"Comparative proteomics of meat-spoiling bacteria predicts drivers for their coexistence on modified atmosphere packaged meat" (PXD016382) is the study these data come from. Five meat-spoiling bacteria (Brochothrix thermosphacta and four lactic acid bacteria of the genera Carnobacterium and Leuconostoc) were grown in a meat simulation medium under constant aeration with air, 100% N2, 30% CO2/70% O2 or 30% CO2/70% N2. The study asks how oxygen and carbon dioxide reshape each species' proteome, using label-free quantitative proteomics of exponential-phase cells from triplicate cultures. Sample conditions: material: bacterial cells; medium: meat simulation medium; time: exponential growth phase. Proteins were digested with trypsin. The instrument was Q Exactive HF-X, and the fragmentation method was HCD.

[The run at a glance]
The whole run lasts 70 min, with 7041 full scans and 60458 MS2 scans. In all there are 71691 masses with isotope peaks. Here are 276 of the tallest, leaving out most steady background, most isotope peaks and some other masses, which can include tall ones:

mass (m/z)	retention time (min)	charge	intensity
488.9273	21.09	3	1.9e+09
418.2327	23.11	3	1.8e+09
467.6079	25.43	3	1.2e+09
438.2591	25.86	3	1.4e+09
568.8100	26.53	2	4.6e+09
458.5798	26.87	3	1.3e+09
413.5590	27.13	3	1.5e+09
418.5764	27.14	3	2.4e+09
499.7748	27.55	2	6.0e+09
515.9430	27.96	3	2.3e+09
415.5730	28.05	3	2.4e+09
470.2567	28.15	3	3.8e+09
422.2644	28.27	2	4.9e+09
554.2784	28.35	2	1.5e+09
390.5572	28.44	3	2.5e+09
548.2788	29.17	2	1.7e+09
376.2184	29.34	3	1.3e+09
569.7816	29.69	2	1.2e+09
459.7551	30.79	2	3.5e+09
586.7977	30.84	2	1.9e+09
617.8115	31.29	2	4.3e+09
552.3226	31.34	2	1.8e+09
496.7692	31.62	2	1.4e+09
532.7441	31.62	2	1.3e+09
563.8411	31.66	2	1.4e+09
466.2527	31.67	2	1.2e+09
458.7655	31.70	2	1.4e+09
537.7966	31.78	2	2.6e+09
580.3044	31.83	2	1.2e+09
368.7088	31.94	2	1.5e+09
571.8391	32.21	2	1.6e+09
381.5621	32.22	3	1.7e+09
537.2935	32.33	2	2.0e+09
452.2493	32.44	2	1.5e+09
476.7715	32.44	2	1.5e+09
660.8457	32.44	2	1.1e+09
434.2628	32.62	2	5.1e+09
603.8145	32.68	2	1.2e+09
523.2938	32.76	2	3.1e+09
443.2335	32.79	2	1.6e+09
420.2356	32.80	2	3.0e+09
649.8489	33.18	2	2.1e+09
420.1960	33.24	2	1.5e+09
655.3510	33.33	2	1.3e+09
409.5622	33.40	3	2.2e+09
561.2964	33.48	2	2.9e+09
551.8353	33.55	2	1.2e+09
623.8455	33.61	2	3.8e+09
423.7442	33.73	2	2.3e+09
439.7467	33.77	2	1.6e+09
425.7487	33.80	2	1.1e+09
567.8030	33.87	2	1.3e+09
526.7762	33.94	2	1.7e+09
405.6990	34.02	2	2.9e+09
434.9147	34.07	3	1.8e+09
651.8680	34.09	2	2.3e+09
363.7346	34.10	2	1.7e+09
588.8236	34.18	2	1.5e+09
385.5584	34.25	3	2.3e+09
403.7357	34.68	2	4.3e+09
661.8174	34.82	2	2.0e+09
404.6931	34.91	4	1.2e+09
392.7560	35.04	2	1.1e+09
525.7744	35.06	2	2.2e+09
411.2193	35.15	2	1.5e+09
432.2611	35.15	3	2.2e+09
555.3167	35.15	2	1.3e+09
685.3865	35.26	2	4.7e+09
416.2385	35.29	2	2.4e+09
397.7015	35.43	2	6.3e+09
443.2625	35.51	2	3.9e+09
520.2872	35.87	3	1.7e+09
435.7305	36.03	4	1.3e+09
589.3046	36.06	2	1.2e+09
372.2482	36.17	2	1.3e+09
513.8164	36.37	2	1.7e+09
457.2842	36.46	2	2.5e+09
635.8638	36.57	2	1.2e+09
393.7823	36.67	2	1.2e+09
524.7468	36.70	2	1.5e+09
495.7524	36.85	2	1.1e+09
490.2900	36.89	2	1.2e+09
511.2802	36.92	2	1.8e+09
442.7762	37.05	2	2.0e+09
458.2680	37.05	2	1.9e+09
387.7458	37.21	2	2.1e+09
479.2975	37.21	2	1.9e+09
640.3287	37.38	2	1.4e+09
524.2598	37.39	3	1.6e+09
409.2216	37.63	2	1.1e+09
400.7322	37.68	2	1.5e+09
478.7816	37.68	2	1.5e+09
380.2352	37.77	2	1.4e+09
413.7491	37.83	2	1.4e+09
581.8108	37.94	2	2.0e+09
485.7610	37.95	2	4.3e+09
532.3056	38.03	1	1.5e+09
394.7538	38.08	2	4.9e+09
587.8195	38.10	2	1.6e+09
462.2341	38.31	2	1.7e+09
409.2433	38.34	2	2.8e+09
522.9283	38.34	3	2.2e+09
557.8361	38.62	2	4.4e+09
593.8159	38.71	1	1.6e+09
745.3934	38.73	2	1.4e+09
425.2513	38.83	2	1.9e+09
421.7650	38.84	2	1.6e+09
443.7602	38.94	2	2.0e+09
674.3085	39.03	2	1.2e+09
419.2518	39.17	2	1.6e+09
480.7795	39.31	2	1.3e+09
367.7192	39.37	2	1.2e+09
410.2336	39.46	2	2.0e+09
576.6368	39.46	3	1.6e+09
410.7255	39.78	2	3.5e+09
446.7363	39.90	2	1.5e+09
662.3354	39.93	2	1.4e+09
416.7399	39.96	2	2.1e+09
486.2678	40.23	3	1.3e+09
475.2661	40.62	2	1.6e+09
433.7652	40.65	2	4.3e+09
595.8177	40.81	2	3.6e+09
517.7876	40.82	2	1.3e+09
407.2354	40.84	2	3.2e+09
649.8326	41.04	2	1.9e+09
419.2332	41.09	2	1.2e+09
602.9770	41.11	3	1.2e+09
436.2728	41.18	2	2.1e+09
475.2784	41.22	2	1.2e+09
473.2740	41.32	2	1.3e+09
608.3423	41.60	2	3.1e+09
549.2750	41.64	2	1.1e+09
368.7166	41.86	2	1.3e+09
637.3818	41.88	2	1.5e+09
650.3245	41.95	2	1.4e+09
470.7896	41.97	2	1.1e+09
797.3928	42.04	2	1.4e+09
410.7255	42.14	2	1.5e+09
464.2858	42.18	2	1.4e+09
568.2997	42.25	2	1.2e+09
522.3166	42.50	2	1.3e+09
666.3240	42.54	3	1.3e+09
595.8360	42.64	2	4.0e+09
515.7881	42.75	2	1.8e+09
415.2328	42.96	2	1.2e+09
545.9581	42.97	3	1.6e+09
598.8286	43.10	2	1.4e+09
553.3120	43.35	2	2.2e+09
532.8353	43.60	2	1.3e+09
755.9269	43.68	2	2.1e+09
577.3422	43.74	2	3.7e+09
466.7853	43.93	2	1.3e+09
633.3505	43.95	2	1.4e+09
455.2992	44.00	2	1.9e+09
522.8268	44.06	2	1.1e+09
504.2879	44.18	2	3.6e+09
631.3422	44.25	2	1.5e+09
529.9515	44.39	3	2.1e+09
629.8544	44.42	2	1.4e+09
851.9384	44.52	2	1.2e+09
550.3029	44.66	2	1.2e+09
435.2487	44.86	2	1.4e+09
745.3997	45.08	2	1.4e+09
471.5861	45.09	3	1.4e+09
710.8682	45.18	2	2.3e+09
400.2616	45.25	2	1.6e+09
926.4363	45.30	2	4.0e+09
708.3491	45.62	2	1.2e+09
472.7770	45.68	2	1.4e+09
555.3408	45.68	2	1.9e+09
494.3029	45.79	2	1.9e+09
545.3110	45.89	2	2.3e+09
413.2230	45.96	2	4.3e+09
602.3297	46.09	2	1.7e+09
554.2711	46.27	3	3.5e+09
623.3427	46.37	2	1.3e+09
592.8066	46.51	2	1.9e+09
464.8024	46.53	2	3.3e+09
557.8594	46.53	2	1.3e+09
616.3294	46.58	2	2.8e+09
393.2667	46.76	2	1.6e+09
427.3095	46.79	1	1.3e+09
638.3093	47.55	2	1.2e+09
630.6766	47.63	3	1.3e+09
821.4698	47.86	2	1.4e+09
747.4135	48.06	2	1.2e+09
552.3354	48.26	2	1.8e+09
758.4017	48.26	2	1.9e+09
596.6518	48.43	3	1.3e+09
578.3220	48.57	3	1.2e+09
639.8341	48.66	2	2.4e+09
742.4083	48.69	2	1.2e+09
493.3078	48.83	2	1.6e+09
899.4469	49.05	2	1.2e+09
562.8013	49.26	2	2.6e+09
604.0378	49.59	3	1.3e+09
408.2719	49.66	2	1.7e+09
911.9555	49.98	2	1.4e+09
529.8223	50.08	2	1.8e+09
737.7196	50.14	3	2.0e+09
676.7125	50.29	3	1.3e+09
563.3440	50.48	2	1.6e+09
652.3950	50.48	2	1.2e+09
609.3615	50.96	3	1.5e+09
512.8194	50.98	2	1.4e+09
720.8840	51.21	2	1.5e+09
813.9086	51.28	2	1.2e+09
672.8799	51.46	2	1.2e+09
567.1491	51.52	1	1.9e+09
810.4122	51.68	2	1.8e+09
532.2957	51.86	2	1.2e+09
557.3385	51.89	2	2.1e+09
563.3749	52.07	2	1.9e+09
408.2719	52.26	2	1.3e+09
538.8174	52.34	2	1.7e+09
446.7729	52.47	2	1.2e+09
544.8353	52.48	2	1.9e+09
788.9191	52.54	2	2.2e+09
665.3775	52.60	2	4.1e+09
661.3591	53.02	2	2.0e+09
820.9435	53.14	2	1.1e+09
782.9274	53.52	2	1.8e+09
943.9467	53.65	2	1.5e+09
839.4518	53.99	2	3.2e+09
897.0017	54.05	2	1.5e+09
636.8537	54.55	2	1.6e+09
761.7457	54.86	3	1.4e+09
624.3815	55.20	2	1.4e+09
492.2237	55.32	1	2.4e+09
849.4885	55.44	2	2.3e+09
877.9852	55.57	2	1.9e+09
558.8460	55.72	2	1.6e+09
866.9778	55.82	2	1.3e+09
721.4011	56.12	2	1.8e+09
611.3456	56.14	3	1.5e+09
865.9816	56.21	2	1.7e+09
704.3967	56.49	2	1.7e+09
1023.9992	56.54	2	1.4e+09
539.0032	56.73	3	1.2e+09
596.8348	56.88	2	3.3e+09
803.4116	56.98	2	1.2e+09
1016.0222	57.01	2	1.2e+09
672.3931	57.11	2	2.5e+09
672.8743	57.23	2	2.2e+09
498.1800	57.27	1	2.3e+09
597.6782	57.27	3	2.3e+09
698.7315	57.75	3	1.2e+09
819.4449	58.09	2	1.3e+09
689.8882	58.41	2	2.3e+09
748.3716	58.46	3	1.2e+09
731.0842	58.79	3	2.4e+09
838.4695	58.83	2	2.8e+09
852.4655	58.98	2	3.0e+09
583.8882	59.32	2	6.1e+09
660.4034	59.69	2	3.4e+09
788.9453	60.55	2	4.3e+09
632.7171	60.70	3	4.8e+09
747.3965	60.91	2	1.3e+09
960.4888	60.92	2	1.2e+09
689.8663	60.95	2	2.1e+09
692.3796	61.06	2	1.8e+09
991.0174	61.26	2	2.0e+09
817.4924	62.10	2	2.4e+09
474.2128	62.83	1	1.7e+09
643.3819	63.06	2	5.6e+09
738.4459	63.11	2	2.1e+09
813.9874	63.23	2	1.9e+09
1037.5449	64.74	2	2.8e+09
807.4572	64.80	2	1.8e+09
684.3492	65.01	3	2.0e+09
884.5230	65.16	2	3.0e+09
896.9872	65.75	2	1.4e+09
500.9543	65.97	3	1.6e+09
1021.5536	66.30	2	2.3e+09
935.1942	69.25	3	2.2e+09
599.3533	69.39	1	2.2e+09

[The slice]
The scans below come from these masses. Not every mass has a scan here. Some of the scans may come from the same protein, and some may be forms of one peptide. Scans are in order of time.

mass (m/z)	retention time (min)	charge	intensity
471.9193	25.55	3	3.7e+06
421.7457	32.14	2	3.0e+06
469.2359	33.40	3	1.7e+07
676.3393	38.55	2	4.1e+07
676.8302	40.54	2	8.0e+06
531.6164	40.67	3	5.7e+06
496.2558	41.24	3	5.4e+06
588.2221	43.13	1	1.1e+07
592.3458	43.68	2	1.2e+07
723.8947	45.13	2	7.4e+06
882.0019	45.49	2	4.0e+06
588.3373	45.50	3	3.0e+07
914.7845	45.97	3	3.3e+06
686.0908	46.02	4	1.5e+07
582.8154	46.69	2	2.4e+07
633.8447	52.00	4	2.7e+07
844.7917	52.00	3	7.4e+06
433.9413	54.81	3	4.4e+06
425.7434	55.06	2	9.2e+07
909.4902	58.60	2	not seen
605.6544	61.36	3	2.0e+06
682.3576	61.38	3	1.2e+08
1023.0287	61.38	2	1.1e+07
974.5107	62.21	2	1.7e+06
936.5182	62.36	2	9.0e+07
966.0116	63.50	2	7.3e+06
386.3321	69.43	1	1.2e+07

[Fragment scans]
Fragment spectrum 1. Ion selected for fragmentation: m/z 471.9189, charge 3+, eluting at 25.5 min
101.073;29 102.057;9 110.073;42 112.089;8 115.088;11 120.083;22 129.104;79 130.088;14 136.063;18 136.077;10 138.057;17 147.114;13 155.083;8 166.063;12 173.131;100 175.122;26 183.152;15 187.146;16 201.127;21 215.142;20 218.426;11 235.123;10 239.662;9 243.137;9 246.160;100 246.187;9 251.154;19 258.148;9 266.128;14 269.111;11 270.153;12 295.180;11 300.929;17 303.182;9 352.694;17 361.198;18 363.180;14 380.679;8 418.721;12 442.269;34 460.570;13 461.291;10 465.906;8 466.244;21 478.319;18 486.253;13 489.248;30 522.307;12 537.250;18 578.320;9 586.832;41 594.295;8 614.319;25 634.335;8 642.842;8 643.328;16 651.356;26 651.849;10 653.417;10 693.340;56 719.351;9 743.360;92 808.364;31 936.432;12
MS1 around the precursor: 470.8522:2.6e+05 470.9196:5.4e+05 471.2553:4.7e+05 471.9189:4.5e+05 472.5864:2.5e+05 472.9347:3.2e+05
ID: KVIHQN(deam)GFQDAR [99%]
Fragment matches: 101.073 imm. Q | 110.073 imm. H | 112.089 imm. R-NH3 | 120.083 imm. F | 175.122 y1 | 239.662 b4++ | 246.160 y2 | 295.180 b5-NH3++ | 352.694 b6-NH3++ | 461.291 b4-NH3 | 466.244 p-NH3+++ | 478.319 b4 | 489.248 y4 | 537.250 y9++ | 643.328 y11++ | 693.340 y6 | 808.364 y7 | 936.432 y8

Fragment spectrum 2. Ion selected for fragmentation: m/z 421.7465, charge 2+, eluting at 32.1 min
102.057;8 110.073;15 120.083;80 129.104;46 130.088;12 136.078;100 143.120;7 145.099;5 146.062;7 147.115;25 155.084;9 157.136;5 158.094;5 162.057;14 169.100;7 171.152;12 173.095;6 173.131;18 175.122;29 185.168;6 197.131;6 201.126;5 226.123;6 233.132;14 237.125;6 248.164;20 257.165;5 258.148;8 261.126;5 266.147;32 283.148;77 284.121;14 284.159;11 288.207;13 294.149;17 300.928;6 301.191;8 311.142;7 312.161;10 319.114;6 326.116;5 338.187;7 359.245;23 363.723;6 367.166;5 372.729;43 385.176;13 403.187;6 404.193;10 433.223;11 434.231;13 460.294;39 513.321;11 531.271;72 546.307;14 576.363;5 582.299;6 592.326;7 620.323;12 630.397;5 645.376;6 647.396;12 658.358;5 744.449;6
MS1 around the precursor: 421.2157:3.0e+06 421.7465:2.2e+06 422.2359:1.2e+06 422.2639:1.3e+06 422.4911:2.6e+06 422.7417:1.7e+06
ID: ET(-h2o)VATAIR [60%]; else E(-h2o)TVATAIR [30%]
The doubt is over which residue is modified.
Fragment matches under the best match: 102.057 a1 | 158.094 y1-NH3 | 175.122 y1 | 257.165 y5-H2O++ | 288.207 y2 | 294.149 b3-H2O | 312.161 b3 | 359.245 y3 | 460.294 y4 | 513.321 y5-H2O | 630.397 y6

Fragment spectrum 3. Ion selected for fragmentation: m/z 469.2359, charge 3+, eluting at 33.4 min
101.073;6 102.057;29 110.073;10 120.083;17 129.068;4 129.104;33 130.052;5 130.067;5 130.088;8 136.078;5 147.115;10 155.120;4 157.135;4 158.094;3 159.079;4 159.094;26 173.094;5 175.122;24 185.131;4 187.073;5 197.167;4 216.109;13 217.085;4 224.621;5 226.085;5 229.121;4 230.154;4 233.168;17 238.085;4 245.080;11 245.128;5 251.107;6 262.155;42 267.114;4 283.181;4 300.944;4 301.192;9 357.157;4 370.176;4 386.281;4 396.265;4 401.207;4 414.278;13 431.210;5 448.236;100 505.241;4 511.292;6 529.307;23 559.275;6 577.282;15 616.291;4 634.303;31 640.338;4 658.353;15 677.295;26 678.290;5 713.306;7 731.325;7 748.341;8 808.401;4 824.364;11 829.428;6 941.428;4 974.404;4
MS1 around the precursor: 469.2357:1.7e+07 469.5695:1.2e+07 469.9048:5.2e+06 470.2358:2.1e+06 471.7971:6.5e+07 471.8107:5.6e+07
ID: KTALDENGEWSR [99%]
Fragment matches: 102.057 imm. E | 157.135 int. AL-CO | 158.094 y1-NH3 | 159.079 int. GE-CO | 159.094 imm. W | 173.094 int. TA | 175.122 y1 | 185.131 int. AL | 187.073 int. GE | 216.109 y3-NH3++ | 217.085 int. DE-CO | 224.621 y3++ | 229.121 int. LD | 230.154 b2 | 245.080 int. DE | 245.128 y2-NH3 | 262.155 y2 | 283.181 b3-H2O | 301.192 b3 | 386.281 a4 | 396.265 b4-H2O | 401.207 int. TALD | 414.278 b4 | 431.210 y3-NH3 | 448.236 y3 | 511.292 b5-H2O | 529.307 b5 | 559.275 y4-H2O | 577.282 y4 | 616.291 b11++ | 634.303 y5 | 640.338 b6-H2O | 658.353 b6 | 731.325 y6-NH3 | 748.341 y6 | 941.428 b9-NH3 | 974.404 y8-H2O

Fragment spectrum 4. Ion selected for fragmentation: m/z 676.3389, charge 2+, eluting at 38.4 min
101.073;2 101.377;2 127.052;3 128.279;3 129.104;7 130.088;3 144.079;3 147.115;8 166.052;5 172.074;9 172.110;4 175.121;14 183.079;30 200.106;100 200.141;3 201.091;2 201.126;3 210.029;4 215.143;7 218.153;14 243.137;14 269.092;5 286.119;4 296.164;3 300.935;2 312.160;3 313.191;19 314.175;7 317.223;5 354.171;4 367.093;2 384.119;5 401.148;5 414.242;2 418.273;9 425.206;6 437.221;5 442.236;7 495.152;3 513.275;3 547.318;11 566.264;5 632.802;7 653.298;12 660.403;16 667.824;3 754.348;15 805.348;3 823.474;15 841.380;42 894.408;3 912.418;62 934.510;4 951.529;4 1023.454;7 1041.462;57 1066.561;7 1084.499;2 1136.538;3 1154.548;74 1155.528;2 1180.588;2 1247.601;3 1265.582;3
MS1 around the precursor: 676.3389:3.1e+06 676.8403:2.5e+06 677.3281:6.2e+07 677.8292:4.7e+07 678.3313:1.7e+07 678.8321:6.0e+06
ID: NGNDQYLETVAK [99%]
Fragment matches: 101.073 imm. Q | 129.104 y1-H2O | 130.088 y1-NH3 | 144.079 a2 | 147.115 y1 | 172.074 b2 | 200.141 y2-H2O | 201.126 y2-NH3 | 218.153 y2 | 269.092 b3-NH3 | 286.119 b3 | 317.223 y3 | 384.119 b4-NH3 | 401.148 b4 | 418.273 y4 | 547.318 y5 | 660.403 y6 | 667.824 p-NH3++ | 823.474 y7 | 934.510 y8-NH3 | 951.529 y8 | 1066.561 y9
Apparently also in the isolation window: AQLEASTSEFDR [z=2] - 175.121 y1 | 200.106 b2 | 313.191 b3 | 437.221 y3 | 442.236 b4 | 513.275 b5 | 566.264 y4 | 653.298 y5 | 754.348 y6 | 841.380 y7 | 912.418 y8 | 1041.462 y9 | 1154.548 y10

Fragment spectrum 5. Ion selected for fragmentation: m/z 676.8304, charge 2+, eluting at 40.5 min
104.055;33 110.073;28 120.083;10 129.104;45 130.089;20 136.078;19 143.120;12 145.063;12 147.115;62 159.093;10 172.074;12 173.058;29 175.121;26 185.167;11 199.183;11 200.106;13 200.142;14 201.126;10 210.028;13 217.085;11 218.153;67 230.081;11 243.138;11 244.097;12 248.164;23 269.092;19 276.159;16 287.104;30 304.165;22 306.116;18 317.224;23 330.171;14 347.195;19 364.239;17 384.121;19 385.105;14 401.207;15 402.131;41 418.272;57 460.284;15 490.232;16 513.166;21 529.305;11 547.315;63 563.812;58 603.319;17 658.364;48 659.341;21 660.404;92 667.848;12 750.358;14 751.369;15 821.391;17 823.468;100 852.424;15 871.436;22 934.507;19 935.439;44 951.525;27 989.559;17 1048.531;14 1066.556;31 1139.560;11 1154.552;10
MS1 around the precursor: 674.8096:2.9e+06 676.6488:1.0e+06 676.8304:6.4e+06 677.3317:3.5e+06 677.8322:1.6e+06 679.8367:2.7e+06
Relative to scan 4, the neutral mass is about 0.98 Da heavier. The peaks in common include that scan's y2, y3, y4, y5, y6, y7, y8 and y9. Moved by the same mass: scan 4's b2 to 173.058, b3 to 287.104, b4 to 402.131.
ID: N(deam)GNDQYLETVAK [90%]; else NGN(deam)DQYLETVAK [5%]
The doubt is over which residue is modified.
Fragment matches under the best match: 129.104 y1-H2O | 130.089 y1-NH3 | 136.078 imm. Y | 145.063 a2 | 147.115 y1 | 172.074 int. GN | 173.058 b2 | 200.142 y2-H2O | 201.126 y2-NH3 | 218.153 y2 | 230.081 int. ND | 243.138 int. LE | 244.097 int. DQ | 269.092 b3-H2O | 287.104 b3 | 317.224 y3 | 330.171 int. ETV | 384.121 b4-H2O | 385.105 b4-NH3 | 401.207 int. ETVA | 402.131 b4 | 418.272 y4 | 513.166 b5-NH3 | 529.305 y5-H2O | 547.315 y5 | 660.404 y6 | 823.468 y7 | 934.507 y8-NH3 | 951.525 y8 | 1066.556 y9

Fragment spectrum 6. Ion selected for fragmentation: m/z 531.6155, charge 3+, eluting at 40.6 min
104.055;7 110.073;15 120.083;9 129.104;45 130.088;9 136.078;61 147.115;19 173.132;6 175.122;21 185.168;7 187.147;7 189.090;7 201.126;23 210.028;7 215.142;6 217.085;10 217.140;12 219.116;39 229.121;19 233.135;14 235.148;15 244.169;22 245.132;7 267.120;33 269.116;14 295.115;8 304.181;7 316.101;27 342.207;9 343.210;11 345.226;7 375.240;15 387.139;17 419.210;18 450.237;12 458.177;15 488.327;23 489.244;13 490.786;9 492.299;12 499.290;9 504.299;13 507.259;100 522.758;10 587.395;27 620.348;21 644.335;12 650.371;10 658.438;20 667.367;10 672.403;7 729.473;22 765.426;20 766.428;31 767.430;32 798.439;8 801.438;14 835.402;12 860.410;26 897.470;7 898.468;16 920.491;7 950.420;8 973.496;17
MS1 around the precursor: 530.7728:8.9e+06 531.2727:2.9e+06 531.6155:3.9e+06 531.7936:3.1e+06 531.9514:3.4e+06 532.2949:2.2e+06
ID: SELKDTADLIGTSSR [90%]
Fragment matches: 175.122 y1 | 189.090 a2 | 217.085 b2 | 342.207 int. DLI | 450.237 y4 | 489.244 y5-H2O | 507.259 y5 | 620.348 y6 | 860.410 b8 | 973.496 b9

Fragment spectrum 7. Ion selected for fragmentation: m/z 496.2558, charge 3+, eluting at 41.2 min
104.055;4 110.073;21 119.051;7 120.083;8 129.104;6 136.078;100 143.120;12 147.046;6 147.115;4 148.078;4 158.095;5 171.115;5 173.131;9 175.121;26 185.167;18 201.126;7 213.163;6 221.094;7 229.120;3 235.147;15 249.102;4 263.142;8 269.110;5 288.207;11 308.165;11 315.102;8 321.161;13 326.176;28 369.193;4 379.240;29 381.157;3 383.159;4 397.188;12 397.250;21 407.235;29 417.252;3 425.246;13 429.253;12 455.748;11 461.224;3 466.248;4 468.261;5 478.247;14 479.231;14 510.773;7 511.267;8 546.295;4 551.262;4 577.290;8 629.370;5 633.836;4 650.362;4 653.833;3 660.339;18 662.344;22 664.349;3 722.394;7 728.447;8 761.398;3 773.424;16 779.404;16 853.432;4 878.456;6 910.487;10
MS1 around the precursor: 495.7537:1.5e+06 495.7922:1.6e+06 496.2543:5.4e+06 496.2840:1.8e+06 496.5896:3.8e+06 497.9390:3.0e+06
ID: YGLDQHINEELR [99%]
Fragment matches: 110.073 imm. H | 136.078 imm. Y | 158.095 y1-NH3 | 175.121 y1 | 221.094 b2 | 288.207 y2 | 381.157 int. DQH | 417.252 y3 | 455.748 y7++ | 510.773 y8-H2O++ | 511.267 y8-NH3++ | 546.295 y4 | 577.290 y9++ | 633.836 y10++ | 653.833 y11-NH3++ | 660.339 y5 | 662.344 y11++ | 773.424 y6 | 910.487 y7

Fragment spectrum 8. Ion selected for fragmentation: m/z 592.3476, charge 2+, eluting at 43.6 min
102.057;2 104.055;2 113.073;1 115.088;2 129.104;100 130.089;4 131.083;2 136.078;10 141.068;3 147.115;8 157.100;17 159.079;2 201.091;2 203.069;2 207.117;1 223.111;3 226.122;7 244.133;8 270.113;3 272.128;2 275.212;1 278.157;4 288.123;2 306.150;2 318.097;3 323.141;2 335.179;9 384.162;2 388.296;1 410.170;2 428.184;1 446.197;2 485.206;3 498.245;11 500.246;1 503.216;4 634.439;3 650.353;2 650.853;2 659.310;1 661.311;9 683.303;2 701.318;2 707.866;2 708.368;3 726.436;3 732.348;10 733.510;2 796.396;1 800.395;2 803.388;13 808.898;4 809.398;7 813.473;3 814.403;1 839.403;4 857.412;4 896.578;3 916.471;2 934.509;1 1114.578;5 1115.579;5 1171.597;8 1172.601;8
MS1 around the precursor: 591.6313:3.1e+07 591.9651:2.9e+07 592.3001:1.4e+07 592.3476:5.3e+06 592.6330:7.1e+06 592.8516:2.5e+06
ID: GTEYVFVLKK [90%]
Fragment matches: 102.057 imm. E | 129.104 y1-H2O | 130.089 y1-NH3 | 131.083 a2 | 136.078 imm. Y | 141.068 b2-H2O | 147.115 y1 | 159.079 b2 | 270.113 b3-H2O | 275.212 y2 | 288.123 b3 | 388.296 y3 | 634.439 y5 | 733.510 y6 | 796.396 b7 | 896.578 y7
Apparently also in the isolation window: GVSDDKGPTIAAYYGMK [z=3] - 157.100 b2 | 244.133 b3 | 278.157 y2 | 335.179 y3 | 498.245 y4 | 659.310 b7 | 661.311 y5 | 732.348 y6 | 803.388 y7 | 857.412 b9 | 916.471 y8 | 1114.578 y10 | 1171.597 y11

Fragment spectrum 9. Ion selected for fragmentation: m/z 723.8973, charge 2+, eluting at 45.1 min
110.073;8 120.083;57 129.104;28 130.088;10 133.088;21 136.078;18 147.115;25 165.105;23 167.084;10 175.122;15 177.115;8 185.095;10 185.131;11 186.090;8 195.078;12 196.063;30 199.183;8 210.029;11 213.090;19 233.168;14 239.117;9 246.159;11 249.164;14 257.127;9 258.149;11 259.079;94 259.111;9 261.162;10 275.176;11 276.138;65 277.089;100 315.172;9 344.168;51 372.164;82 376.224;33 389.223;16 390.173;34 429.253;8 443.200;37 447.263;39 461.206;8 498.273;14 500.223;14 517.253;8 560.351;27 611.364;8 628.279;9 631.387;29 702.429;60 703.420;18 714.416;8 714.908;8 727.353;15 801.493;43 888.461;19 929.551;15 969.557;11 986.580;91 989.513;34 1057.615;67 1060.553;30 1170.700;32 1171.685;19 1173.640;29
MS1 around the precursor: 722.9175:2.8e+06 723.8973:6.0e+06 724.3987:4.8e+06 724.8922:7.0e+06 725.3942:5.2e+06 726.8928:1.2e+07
ID: EM(ox)IAGQVAALATQK [99%]
Fragment matches: 129.104 y1-H2O | 130.088 y1-NH3 | 147.115 y1 | 185.131 int. IA | 186.090 int. GQ | 213.090 b2-CH4SO | 257.127 int. AGQ | 258.149 y2-NH3 | 259.079 b2-H2O | 275.176 y2 | 277.089 b2 | 372.164 b3-H2O | 376.224 y3 | 390.173 b3 | 429.253 y4-H2O | 443.200 b4-H2O | 447.263 y4 | 500.223 b5-H2O | 560.351 y5 | 628.279 b6-H2O | 631.387 y6 | 702.429 y7 | 727.353 b7-H2O | 801.493 y8 | 929.551 y9 | 969.557 y10-NH3 | 986.580 y10 | 1057.615 y11 | 1170.700 y12

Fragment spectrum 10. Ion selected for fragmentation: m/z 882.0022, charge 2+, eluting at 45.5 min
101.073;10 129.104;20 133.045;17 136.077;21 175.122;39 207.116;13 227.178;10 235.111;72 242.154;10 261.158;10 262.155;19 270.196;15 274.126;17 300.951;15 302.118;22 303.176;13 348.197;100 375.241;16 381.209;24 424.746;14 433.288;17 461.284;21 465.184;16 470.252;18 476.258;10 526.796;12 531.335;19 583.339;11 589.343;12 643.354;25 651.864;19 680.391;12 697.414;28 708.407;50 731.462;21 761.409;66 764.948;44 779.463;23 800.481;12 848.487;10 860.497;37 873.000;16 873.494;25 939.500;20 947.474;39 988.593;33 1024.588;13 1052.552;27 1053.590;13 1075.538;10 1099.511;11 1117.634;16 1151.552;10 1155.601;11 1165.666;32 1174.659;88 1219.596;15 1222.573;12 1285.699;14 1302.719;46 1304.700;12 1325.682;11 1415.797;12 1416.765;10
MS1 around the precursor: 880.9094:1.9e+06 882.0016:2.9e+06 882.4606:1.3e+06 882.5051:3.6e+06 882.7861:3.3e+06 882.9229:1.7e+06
ID: YALLQGEKETVATAIR [99%]
Fragment matches: 101.073 imm. Q | 136.077 imm. Y | 175.122 y1 | 207.116 a2 | 227.178 int. LL | 235.111 b2 | 242.154 int. LQ | 270.196 y2-H2O | 348.197 b3 | 433.288 a4 | 461.284 b4 | 531.335 y5 | 589.343 b5 | 643.354 b12-H2O++ | 651.864 y12++ | 708.407 y13++ | 764.948 y14++ | 860.497 y8 | 873.000 p-H2O++ | 873.494 p-NH3++ | 988.593 y9 | 1117.634 y10 | 1174.659 y11 | 1285.699 b12-H2O | 1302.719 y12 | 1415.797 y13

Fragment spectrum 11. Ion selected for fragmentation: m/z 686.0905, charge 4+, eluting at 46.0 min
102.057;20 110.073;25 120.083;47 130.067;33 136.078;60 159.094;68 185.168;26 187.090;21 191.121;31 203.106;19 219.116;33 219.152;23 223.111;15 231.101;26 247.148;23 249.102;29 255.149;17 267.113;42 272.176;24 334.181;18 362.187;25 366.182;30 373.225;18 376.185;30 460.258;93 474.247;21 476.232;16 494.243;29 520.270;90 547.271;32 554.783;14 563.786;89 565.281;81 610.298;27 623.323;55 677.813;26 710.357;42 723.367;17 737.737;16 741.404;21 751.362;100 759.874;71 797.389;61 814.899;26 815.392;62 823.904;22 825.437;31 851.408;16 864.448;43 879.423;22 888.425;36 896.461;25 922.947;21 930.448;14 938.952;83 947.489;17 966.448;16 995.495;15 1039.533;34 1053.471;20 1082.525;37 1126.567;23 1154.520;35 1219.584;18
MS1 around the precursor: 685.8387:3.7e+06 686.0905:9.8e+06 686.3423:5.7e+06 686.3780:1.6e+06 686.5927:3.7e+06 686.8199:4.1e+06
ID: EHVQAWLTEQGLEHGEVSSYSTPR picked at isotope +1 [99%]
Fragment matches: 102.057 a1 | 110.073 imm. H | 136.078 imm. Y | 159.094 imm. W | 203.106 int. TE-CO | 231.101 int. TE | 249.102 b2-H2O | 255.149 y2-NH3 | 267.113 b2 | 272.176 y2 | 366.182 b3 | 373.225 y3 | 376.185 b6++ | 460.258 y4 | 474.247 b8-H2O++ | 476.232 b4-H2O | 494.243 b4 | 547.271 b5-H2O | 565.281 b5 | 610.298 y11++ | 623.323 y5 | 710.357 y6 | 723.367 a6 | 751.362 b6 | 759.874 y14++ | 797.389 y7 | 814.899 y15-H2O++ | 815.392 y15-NH3++ | 823.904 y15++ | 864.448 b7 | 888.425 y16++ | 896.461 y8 | 922.947 b16++ | 938.952 y17++ | 947.489 b8-H2O | 995.495 y18++ | 1082.525 y10 | 1219.584 y11

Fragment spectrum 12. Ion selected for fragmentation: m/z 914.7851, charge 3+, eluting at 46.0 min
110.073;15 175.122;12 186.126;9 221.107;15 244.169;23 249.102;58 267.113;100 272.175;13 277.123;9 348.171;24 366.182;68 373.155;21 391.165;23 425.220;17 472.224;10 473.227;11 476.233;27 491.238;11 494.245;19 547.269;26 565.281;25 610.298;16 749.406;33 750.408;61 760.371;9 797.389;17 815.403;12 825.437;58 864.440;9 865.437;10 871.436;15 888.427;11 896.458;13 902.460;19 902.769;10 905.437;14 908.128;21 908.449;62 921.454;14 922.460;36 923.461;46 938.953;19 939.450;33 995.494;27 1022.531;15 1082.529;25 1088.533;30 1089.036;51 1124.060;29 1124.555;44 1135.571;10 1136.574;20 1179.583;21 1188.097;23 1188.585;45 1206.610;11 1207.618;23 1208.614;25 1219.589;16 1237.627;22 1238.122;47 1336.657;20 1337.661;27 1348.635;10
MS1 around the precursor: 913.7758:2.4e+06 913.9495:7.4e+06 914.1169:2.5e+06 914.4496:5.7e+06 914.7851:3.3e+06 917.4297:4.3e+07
ID: EHVQAWLTEQGLEHGEVSSYSTPR picked at isotope +2 [99%]
Fragment matches: 110.073 imm. H | 175.122 y1 | 249.102 b2-H2O | 267.113 b2 | 272.175 y2 | 348.171 b3-H2O | 366.182 b3 | 476.233 b4-H2O | 494.245 b4 | 547.269 b5-H2O | 565.281 b5 | 610.298 y11++ | 797.389 y7 | 888.427 y16++ | 896.458 y8 | 908.449 p-NH3+++ | 938.953 y17++ | 939.450 y17++ M+1 | 995.494 y18++ | 1082.529 y10 | 1088.533 y19++ | 1089.036 y19++ M+1 | 1124.060 y20++ | 1124.555 y20++ M+1 | 1219.589 y11 | 1237.627 y22++ | 1238.122 y22++ M+1 | 1348.635 y12

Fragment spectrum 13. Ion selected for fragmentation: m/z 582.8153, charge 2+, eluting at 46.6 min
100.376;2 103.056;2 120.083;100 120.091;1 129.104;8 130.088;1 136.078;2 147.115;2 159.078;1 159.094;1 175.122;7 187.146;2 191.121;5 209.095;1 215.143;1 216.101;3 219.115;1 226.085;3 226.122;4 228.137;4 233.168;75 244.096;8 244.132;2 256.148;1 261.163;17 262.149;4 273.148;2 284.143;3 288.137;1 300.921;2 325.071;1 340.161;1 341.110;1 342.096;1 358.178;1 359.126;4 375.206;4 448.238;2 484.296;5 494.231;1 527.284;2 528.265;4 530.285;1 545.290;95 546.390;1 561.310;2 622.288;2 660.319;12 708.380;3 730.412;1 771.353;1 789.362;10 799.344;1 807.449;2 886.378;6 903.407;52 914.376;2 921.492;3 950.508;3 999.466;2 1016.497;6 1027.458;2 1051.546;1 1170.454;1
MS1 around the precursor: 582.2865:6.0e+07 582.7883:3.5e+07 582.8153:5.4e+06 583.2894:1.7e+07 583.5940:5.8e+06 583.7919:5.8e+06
ID: DKNVFWLDK [99%]
Fragment matches: 120.083 imm. F | 129.104 y1-H2O | 130.088 y1-NH3 | 147.115 y1 | 159.094 imm. W | 226.122 b2-H2O | 244.132 b2 | 358.178 b3 | 561.310 y4 | 708.380 y5 | 807.449 y6 | 921.492 y7
Apparently also in the isolation window: FLNEDPWSR [z=2] - 175.122 y1 | 261.163 b2 | 375.206 b3 | 448.238 y3 | 545.290 y4 | 660.319 y5 | 789.362 y6 | 903.407 y7 | 1016.497 y8

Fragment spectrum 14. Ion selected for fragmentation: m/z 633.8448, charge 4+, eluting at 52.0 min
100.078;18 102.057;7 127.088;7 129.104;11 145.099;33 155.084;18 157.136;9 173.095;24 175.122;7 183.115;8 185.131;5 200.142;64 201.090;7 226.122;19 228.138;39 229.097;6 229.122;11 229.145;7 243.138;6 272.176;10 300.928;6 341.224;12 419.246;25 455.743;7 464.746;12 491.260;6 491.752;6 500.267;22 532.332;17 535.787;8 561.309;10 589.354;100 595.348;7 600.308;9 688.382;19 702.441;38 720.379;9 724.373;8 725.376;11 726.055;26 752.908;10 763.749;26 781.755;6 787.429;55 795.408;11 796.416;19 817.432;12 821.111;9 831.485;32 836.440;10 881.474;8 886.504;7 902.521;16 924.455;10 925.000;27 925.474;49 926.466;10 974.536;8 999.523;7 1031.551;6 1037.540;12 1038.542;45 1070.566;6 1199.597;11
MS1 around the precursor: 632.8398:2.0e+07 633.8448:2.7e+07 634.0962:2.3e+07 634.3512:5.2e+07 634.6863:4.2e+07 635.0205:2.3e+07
ID: ATALNNVSKEEWFRPTVEALTR [99%]
Fragment matches: 102.057 imm. E | 145.099 a2 | 155.084 b2-H2O | 173.095 b2 | 175.122 y1 | 226.122 b3-H2O | 595.348 y10++ | 688.382 y11++ | 726.055 y18+++ | 752.908 y12++ | 763.749 y19+++ | 787.429 y20+++ | 817.432 y13++ | 821.111 y21+++ | 881.474 y14++ | 886.504 y8 | 925.000 y15++ | 974.536 y16++ | 1031.551 y17++
Apparently also in the isolation window: IDIKNETNAAELGIFPR [z=3] - 229.122 b2 | 272.176 y2 | 419.246 y3 | 532.332 y4 | 589.354 y5 | 702.441 y6 | 831.485 y7 | 902.521 y8 | 999.523 b9 | 1070.566 b10

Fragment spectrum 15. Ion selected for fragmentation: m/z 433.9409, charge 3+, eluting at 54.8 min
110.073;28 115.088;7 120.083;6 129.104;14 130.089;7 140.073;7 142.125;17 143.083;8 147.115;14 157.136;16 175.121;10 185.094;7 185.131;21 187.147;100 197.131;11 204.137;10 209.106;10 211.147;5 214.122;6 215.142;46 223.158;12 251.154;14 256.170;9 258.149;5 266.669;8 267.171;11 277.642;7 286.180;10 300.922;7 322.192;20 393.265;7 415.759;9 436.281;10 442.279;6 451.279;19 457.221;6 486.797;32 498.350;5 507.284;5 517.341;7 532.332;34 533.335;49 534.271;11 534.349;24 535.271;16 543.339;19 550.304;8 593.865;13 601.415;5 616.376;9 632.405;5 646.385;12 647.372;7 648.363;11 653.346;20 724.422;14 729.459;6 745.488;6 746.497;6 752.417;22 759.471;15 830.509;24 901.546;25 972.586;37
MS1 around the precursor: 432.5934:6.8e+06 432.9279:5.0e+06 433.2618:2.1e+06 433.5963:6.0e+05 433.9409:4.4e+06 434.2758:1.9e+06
ID: ITIAAALEKLEK [99%]
Fragment matches: 115.088 int. AA-CO | 129.104 y1-H2O | 130.089 y1-NH3 | 143.083 int. AA | 147.115 y1 | 157.136 int. IA-CO | 185.131 int. IA | 187.147 a2 | 197.131 b2-H2O | 214.122 int. AAA | 215.142 b2 | 256.170 int. IAA | 258.149 y2-H2O | 286.180 int. TIA | 415.759 y7++ | 451.279 y8++ | 486.797 y9++ | 517.341 y4 | 543.339 y10++ | 593.865 y11++ | 646.385 y5 | 759.471 y6 | 830.509 y7 | 901.546 y8 | 972.586 y9

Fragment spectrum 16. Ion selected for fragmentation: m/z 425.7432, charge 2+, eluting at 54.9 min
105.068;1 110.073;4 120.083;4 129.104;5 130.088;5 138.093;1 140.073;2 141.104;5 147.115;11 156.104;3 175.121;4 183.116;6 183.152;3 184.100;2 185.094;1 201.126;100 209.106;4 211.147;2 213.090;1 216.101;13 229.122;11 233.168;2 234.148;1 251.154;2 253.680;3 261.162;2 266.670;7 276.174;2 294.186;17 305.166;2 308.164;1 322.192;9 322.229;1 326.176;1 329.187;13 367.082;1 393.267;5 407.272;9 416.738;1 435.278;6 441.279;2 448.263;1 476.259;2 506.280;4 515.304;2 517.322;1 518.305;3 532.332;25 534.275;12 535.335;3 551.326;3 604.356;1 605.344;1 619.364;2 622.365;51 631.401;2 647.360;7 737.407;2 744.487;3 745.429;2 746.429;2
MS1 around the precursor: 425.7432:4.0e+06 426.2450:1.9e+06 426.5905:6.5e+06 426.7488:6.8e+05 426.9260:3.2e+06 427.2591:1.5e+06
ID: DLSQLFK [90%]
Fragment matches: 120.083 imm. F | 129.104 y1-H2O | 130.088 y1-NH3 | 147.115 y1 | 201.126 a2 | 216.101 int. SQ | 229.122 b2 | 233.168 int. LF-CO | 261.162 int. LF | 276.174 y2-H2O | 294.186 y2 | 329.187 int. LSQ | 407.272 y3 | 416.738 p-H2O++ | 476.259 int. SQLF | 517.322 y4-H2O | 518.305 y4-NH3 | 535.335 y4 | 604.356 y5-H2O | 605.344 y5-NH3 | 622.365 y5

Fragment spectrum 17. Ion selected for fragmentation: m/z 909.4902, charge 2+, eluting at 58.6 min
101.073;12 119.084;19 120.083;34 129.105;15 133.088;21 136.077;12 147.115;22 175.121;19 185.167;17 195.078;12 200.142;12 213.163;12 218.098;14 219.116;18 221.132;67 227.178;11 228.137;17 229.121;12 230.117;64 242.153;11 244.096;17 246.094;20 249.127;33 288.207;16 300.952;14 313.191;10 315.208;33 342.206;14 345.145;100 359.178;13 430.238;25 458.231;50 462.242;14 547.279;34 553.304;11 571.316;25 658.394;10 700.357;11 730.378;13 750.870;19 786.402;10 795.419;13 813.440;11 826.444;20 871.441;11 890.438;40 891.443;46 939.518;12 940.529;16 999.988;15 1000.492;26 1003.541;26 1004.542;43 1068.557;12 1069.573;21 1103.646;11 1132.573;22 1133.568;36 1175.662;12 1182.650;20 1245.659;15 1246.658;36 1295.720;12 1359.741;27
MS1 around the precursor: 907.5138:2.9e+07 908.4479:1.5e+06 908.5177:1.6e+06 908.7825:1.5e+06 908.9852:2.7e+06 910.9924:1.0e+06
ID: TQDILLEIGLEEM(ox)PAK picked at isotope +2 [99%]
Fragment matches: 101.073 imm. Q | 129.105 y1-H2O | 147.115 y1 | 200.142 y2-H2O | 230.117 b2 | 315.208 y3 | 342.206 int. DIL | 345.145 b3 | 430.238 a4 | 458.231 b4 | 462.242 y4 | 553.304 b5-H2O | 571.316 b5 | 813.440 b7 | 826.444 y8-CH4SO | 890.438 y8 | 891.443 y8 M+1 | 1132.573 y10 | 1133.568 y10 M+1 | 1245.659 y11 | 1246.658 y11 M+1

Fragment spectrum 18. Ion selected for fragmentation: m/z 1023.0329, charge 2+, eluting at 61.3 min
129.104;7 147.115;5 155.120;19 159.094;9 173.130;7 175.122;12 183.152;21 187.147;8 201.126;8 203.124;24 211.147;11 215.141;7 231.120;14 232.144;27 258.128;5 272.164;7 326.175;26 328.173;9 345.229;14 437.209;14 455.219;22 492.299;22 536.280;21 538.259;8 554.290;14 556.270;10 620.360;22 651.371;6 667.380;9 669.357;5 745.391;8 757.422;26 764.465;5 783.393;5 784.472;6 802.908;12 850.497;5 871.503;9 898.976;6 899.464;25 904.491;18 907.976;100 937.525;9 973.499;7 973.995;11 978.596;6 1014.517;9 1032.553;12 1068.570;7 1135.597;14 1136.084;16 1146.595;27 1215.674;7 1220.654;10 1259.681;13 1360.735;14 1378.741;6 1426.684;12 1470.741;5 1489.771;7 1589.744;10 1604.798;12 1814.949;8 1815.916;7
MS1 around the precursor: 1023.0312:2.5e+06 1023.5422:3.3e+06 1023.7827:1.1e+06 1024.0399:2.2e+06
ID: VMPIDETLNQFHQFLGR [99%]
Fragment matches: 175.122 y1 | 183.152 int. PI-CO | 187.147 int. TL-CO | 203.124 a2 | 211.147 int. PI | 215.141 int. TL | 231.120 b2 | 232.144 y2 | 326.175 int. PID | 328.173 b3 | 345.229 y3 | 455.219 int. PIDE | 492.299 y4 | 556.270 int. PIDET | 620.360 y5 | 669.357 int. PIDETL | 745.391 y12++ | 757.422 y6 | 802.908 y13++ | 898.976 y15-H2O++ | 899.464 b8 | 904.491 y7 | 907.976 y15++ | 973.499 y16++ | 973.995 y16++ M+1 | 1014.517 p-NH3++ | 1032.553 y8 | 1146.595 y9 | 1259.681 y10 | 1360.735 y11 | 1489.771 y12 | 1604.798 y13 | 1814.949 y15
Apparently also in the isolation window: TVAWYDNEMSYTAQLVR [z=2] - 201.126 b2 | 272.164 b3 | 937.525 y8 | 1068.570 y9 | 1426.684 y12 | 1589.744 y13

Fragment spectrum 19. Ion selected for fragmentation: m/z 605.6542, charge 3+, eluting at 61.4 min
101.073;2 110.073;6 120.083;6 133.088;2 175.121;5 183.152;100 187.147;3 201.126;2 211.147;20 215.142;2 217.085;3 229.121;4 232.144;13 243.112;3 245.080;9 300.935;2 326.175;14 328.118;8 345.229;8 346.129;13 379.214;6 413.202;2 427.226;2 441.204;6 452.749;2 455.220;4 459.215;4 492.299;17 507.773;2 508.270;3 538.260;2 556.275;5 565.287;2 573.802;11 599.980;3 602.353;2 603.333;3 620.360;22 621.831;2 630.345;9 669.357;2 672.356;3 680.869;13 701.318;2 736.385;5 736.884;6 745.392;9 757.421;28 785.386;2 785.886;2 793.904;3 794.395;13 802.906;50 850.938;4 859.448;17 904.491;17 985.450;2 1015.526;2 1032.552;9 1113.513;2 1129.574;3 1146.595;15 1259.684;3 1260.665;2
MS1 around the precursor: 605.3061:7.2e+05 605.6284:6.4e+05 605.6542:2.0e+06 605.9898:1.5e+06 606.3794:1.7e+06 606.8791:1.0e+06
Compared with scan 18, the neutral mass is about 230.11 Da lighter. The two peak together, so the shorter may have broken off the longer in the ion source. The peaks in common include that scan's y5, y6, y7, y8, y9, y10, y12++ and y13++. Moved by the same mass: scan 18's b8 to 669.357 (b6 here).
ID: PIDETLNQFHQFLGR [99%]
Fragment matches: 101.073 imm. Q | 110.073 imm. H | 120.083 imm. F | 175.121 y1 | 183.152 a2 | 187.147 int. TL-CO | 201.126 int. ID-CO | 211.147 b2 | 215.142 int. TL | 217.085 int. DE-CO | 229.121 int. ID | 232.144 y2 | 243.112 int. NQ | 245.080 int. DE | 326.175 b3 | 328.118 int. DET-H2O | 345.229 y3 | 346.129 int. DET | 379.214 y6++ | 413.202 int. QFH | 427.226 a4 | 452.749 y7++ | 455.220 b4 | 459.215 int. IDET | 492.299 y4 | 508.270 y8-NH3++ | 538.260 b5-H2O | 565.287 y9-NH3++ | 573.802 y9++ | 599.980 p-NH3+++ | 603.333 y5-NH3 | 620.360 y5 | 621.831 y10-NH3++ | 630.345 y10++ | 669.357 b6 | 672.356 y11-NH3++ | 680.869 y11++ | 736.385 y12-H2O++ | 736.884 y12-NH3++ | 745.392 y12++ | 757.421 y6 | 793.904 y13-H2O++ | 794.395 y13-NH3++ | 802.906 y13++ | 850.938 y14-NH3++ | 859.448 y14++ | 904.491 y7 | 1015.526 y8-NH3 | 1032.552 y8 | 1129.574 y9-NH3 | 1146.595 y9 | 1259.684 y10

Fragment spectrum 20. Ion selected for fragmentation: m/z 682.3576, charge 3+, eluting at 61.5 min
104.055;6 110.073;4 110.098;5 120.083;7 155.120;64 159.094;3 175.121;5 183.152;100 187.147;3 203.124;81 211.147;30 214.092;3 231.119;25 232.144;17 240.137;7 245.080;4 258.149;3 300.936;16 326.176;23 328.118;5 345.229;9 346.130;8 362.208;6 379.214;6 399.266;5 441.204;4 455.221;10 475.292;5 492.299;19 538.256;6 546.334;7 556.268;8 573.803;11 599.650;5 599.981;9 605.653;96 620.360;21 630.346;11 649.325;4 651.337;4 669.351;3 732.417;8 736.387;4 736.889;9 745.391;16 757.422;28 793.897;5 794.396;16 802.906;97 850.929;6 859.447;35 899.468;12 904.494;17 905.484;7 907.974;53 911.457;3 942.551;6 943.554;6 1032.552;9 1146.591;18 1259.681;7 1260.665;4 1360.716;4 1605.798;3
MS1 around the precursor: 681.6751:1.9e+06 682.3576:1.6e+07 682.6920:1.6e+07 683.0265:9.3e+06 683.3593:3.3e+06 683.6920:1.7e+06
Same neutral mass as scan 18, at another charge and at about the same time. Recurring here: that scan's y6, y7, y8, y9, y10, y12++, y13++ and y15++.
ID: VMPIDETLNQFHQFLGR [99%]
Fragment matches: 104.055 imm. M | 110.073 imm. H | 120.083 imm. F | 175.121 y1 | 183.152 int. PI-CO | 203.124 a2 | 211.147 int. PI | 231.119 b2 | 232.144 y2 | 245.080 int. DE | 326.176 int. PID | 328.118 int. DET-H2O | 345.229 y3 | 346.130 int. DET | 379.214 y6++ | 455.221 int. PIDE | 492.299 y4 | 556.268 int. PIDET | 573.803 y9++ | 605.653 y15+++ | 620.360 y5 | 630.346 y10++ | 669.351 int. PIDETL | 736.387 y12-H2O++ | 745.391 y12++ | 757.422 y6 | 793.897 y13-H2O++ | 794.396 y13-NH3++ | 802.906 y13++ | 850.929 y14-NH3++ | 859.447 y14++ | 899.468 b8 | 904.494 y7 | 907.974 y15++ | 1032.552 y8 | 1146.591 y9 | 1259.681 y10

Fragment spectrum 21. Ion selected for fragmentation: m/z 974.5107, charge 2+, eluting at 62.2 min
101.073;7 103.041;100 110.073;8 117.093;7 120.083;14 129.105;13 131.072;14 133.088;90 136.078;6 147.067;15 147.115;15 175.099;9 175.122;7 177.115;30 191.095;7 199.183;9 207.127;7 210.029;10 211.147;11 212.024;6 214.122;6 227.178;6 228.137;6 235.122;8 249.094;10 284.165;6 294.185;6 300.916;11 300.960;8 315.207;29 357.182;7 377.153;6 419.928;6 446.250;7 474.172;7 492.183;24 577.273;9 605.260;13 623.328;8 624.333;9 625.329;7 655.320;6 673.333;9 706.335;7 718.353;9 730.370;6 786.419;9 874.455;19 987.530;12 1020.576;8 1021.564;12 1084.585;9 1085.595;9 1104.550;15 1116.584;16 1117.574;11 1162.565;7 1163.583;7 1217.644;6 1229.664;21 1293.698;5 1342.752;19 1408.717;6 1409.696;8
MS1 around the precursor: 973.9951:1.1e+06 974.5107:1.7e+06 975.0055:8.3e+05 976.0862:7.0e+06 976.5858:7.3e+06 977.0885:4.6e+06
ID: M(ox)TQDILLEIGLEEMPAK picked at isotope +1 [99%]
Fragment matches: 101.073 imm. Q | 129.105 y1-H2O | 147.115 y1 | 249.094 b2 | 315.207 y3 | 357.182 int. QDI | 377.153 b3 | 446.250 y4 | 474.172 b4-H2O | 492.183 b4 | 718.353 b6 | 874.455 y8 | 987.530 y9 | 1116.584 y10 | 1229.664 y11 | 1342.752 y12

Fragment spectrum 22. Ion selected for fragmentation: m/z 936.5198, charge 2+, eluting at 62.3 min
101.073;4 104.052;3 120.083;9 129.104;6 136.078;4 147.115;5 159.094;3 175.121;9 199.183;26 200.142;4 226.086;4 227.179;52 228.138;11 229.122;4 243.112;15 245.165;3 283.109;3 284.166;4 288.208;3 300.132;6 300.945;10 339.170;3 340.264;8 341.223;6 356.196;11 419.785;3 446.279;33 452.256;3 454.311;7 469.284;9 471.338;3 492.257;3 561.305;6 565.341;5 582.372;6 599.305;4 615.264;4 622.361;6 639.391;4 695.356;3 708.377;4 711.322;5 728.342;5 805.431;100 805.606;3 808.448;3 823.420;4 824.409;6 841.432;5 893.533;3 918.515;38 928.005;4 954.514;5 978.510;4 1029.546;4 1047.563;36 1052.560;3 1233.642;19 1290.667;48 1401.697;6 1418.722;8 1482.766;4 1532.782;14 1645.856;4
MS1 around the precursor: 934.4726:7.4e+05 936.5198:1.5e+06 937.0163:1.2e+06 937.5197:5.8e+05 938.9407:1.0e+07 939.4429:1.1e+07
ID: ILINQGWELPFDGTIR [99%]
Fragment matches: 101.073 imm. Q | 120.083 imm. F | 159.094 imm. W | 175.121 y1 | 199.183 a2 | 200.142 int. IN-CO | 227.179 b2 | 228.138 int. IN | 243.112 int. NQ | 288.208 y2 | 300.132 int. NQG | 340.264 b3 | 341.223 int. LIN | 356.196 int. INQ | 446.279 y4 | 454.311 b4 | 469.284 int. LINQ | 561.305 y5 | 565.341 b5-NH3 | 582.372 b5 | 622.361 b6-NH3 | 639.391 b6 | 708.377 y6 | 805.431 y7 | 808.448 b7-NH3 | 918.515 y8 | 928.005 p-NH3++ | 954.514 b8 | 1029.546 y9-H2O | 1047.563 y9 | 1233.642 y10 | 1290.667 y11 | 1401.697 y12-NH3 | 1418.722 y12 | 1532.782 y13 | 1645.856 y14

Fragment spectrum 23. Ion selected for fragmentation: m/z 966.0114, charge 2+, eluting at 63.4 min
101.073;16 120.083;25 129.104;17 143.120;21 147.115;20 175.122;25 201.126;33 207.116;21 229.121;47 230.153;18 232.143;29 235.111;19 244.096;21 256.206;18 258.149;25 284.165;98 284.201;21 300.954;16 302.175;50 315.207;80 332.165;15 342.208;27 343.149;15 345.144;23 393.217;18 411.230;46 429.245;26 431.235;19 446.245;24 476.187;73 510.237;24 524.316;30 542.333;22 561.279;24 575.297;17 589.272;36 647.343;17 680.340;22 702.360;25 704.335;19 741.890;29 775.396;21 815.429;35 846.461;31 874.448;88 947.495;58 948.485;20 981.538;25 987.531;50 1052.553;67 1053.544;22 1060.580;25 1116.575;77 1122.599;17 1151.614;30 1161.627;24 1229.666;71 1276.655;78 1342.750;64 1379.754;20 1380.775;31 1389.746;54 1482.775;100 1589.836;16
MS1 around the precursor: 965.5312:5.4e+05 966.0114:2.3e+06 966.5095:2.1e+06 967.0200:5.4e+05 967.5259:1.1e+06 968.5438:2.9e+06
ID: MTQDILLEIGLEEMPAK [99%]
Fragment matches: 101.073 imm. Q | 129.104 y1-H2O | 147.115 y1 | 201.126 y2-NH3 | 284.201 int. IGL | 315.207 y3 | 342.208 int. DIL | 343.149 b3-H2O | 345.144 int. TQD | 446.245 y4 | 476.187 b4 | 561.279 a5 | 575.297 y5 | 589.272 b5 | 702.360 b6 | 704.335 y6 | 874.448 y8 | 987.531 y9 | 1116.575 y10 | 1229.666 y11 | 1342.750 y12

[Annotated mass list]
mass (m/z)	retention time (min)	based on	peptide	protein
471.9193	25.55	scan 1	KVIHQN(deam)GFQDAR	Crp/Fnr family transcriptional regulator (A0A1D2L2V5)
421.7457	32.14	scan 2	ET(-h2o)VATAIR (site uncertain)	glyS
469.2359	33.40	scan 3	KTALDENGEWSR	glyS
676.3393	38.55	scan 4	NGNDQYLETVAK	glyS
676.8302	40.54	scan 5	N(deam)GNDQYLETVAK (site uncertain)	glyS
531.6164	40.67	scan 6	SELKDTADLIGTSSR	Crp/Fnr family transcriptional regulator (A0A1D2L2V5)
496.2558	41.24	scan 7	YGLDQHINEELR	Crp/Fnr family transcriptional regulator (A0A1D2L2V5)
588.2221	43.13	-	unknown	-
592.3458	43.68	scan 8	GTEYVFVLKK	glyS
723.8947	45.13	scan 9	EM(ox)IAGQVAALATQK	glyS
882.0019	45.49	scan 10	YALLQGEKETVATAIR	glyS
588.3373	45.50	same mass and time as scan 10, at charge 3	YALLQGEKETVATAIR	glyS
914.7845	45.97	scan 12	EHVQAWLTEQGLEHGEVSSYSTPR picked at isotope +2	glyS
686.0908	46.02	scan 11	EHVQAWLTEQGLEHGEVSSYSTPR picked at isotope +1	glyS
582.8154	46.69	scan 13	DKNVFWLDK	pncA
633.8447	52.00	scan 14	ATALNNVSKEEWFRPTVEALTR	glyS
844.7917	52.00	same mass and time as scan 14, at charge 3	ATALNNVSKEEWFRPTVEALTR	glyS
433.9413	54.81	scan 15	ITIAAALEKLEK	glyS
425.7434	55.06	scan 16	DLSQLFK	glyS
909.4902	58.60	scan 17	TQDILLEIGLEEM(ox)PAK picked at isotope +2	glyS
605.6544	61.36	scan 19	PIDETLNQFHQFLGR	glyS
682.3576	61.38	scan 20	VMPIDETLNQFHQFLGR	glyS
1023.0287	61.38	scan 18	VMPIDETLNQFHQFLGR	glyS
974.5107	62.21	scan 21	M(ox)TQDILLEIGLEEMPAK picked at isotope +1	glyS
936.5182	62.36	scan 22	ILINQGWELPFDGTIR	glyS
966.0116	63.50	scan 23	MTQDILLEIGLEEMPAK	glyS
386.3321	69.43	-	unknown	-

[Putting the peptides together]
- Scans 1, 6 and 7: 3 peptides of Crp/Fnr family transcriptional regulator (CNY62_03415, A0A1D2L2V5). These scans cover residues 29-40, 124-135 and 186-200 of its 239 residues.
- Scans 2, 3, 4, 5, 8, 9, 10, 11, 12, 14, 15, 16, 17, 18, 19, 20, 21, 22 and 23: 15 peptides of Glycine--tRNA ligase beta subunit (glyS, A0A1D2LCX4). These scans cover residues 1-17, 28-51, 77-88, 111-120, 220-233, 302-313, 336-347, 415-430, 489-504, 517-533, 559-565 and 567-588 of its 688 residues.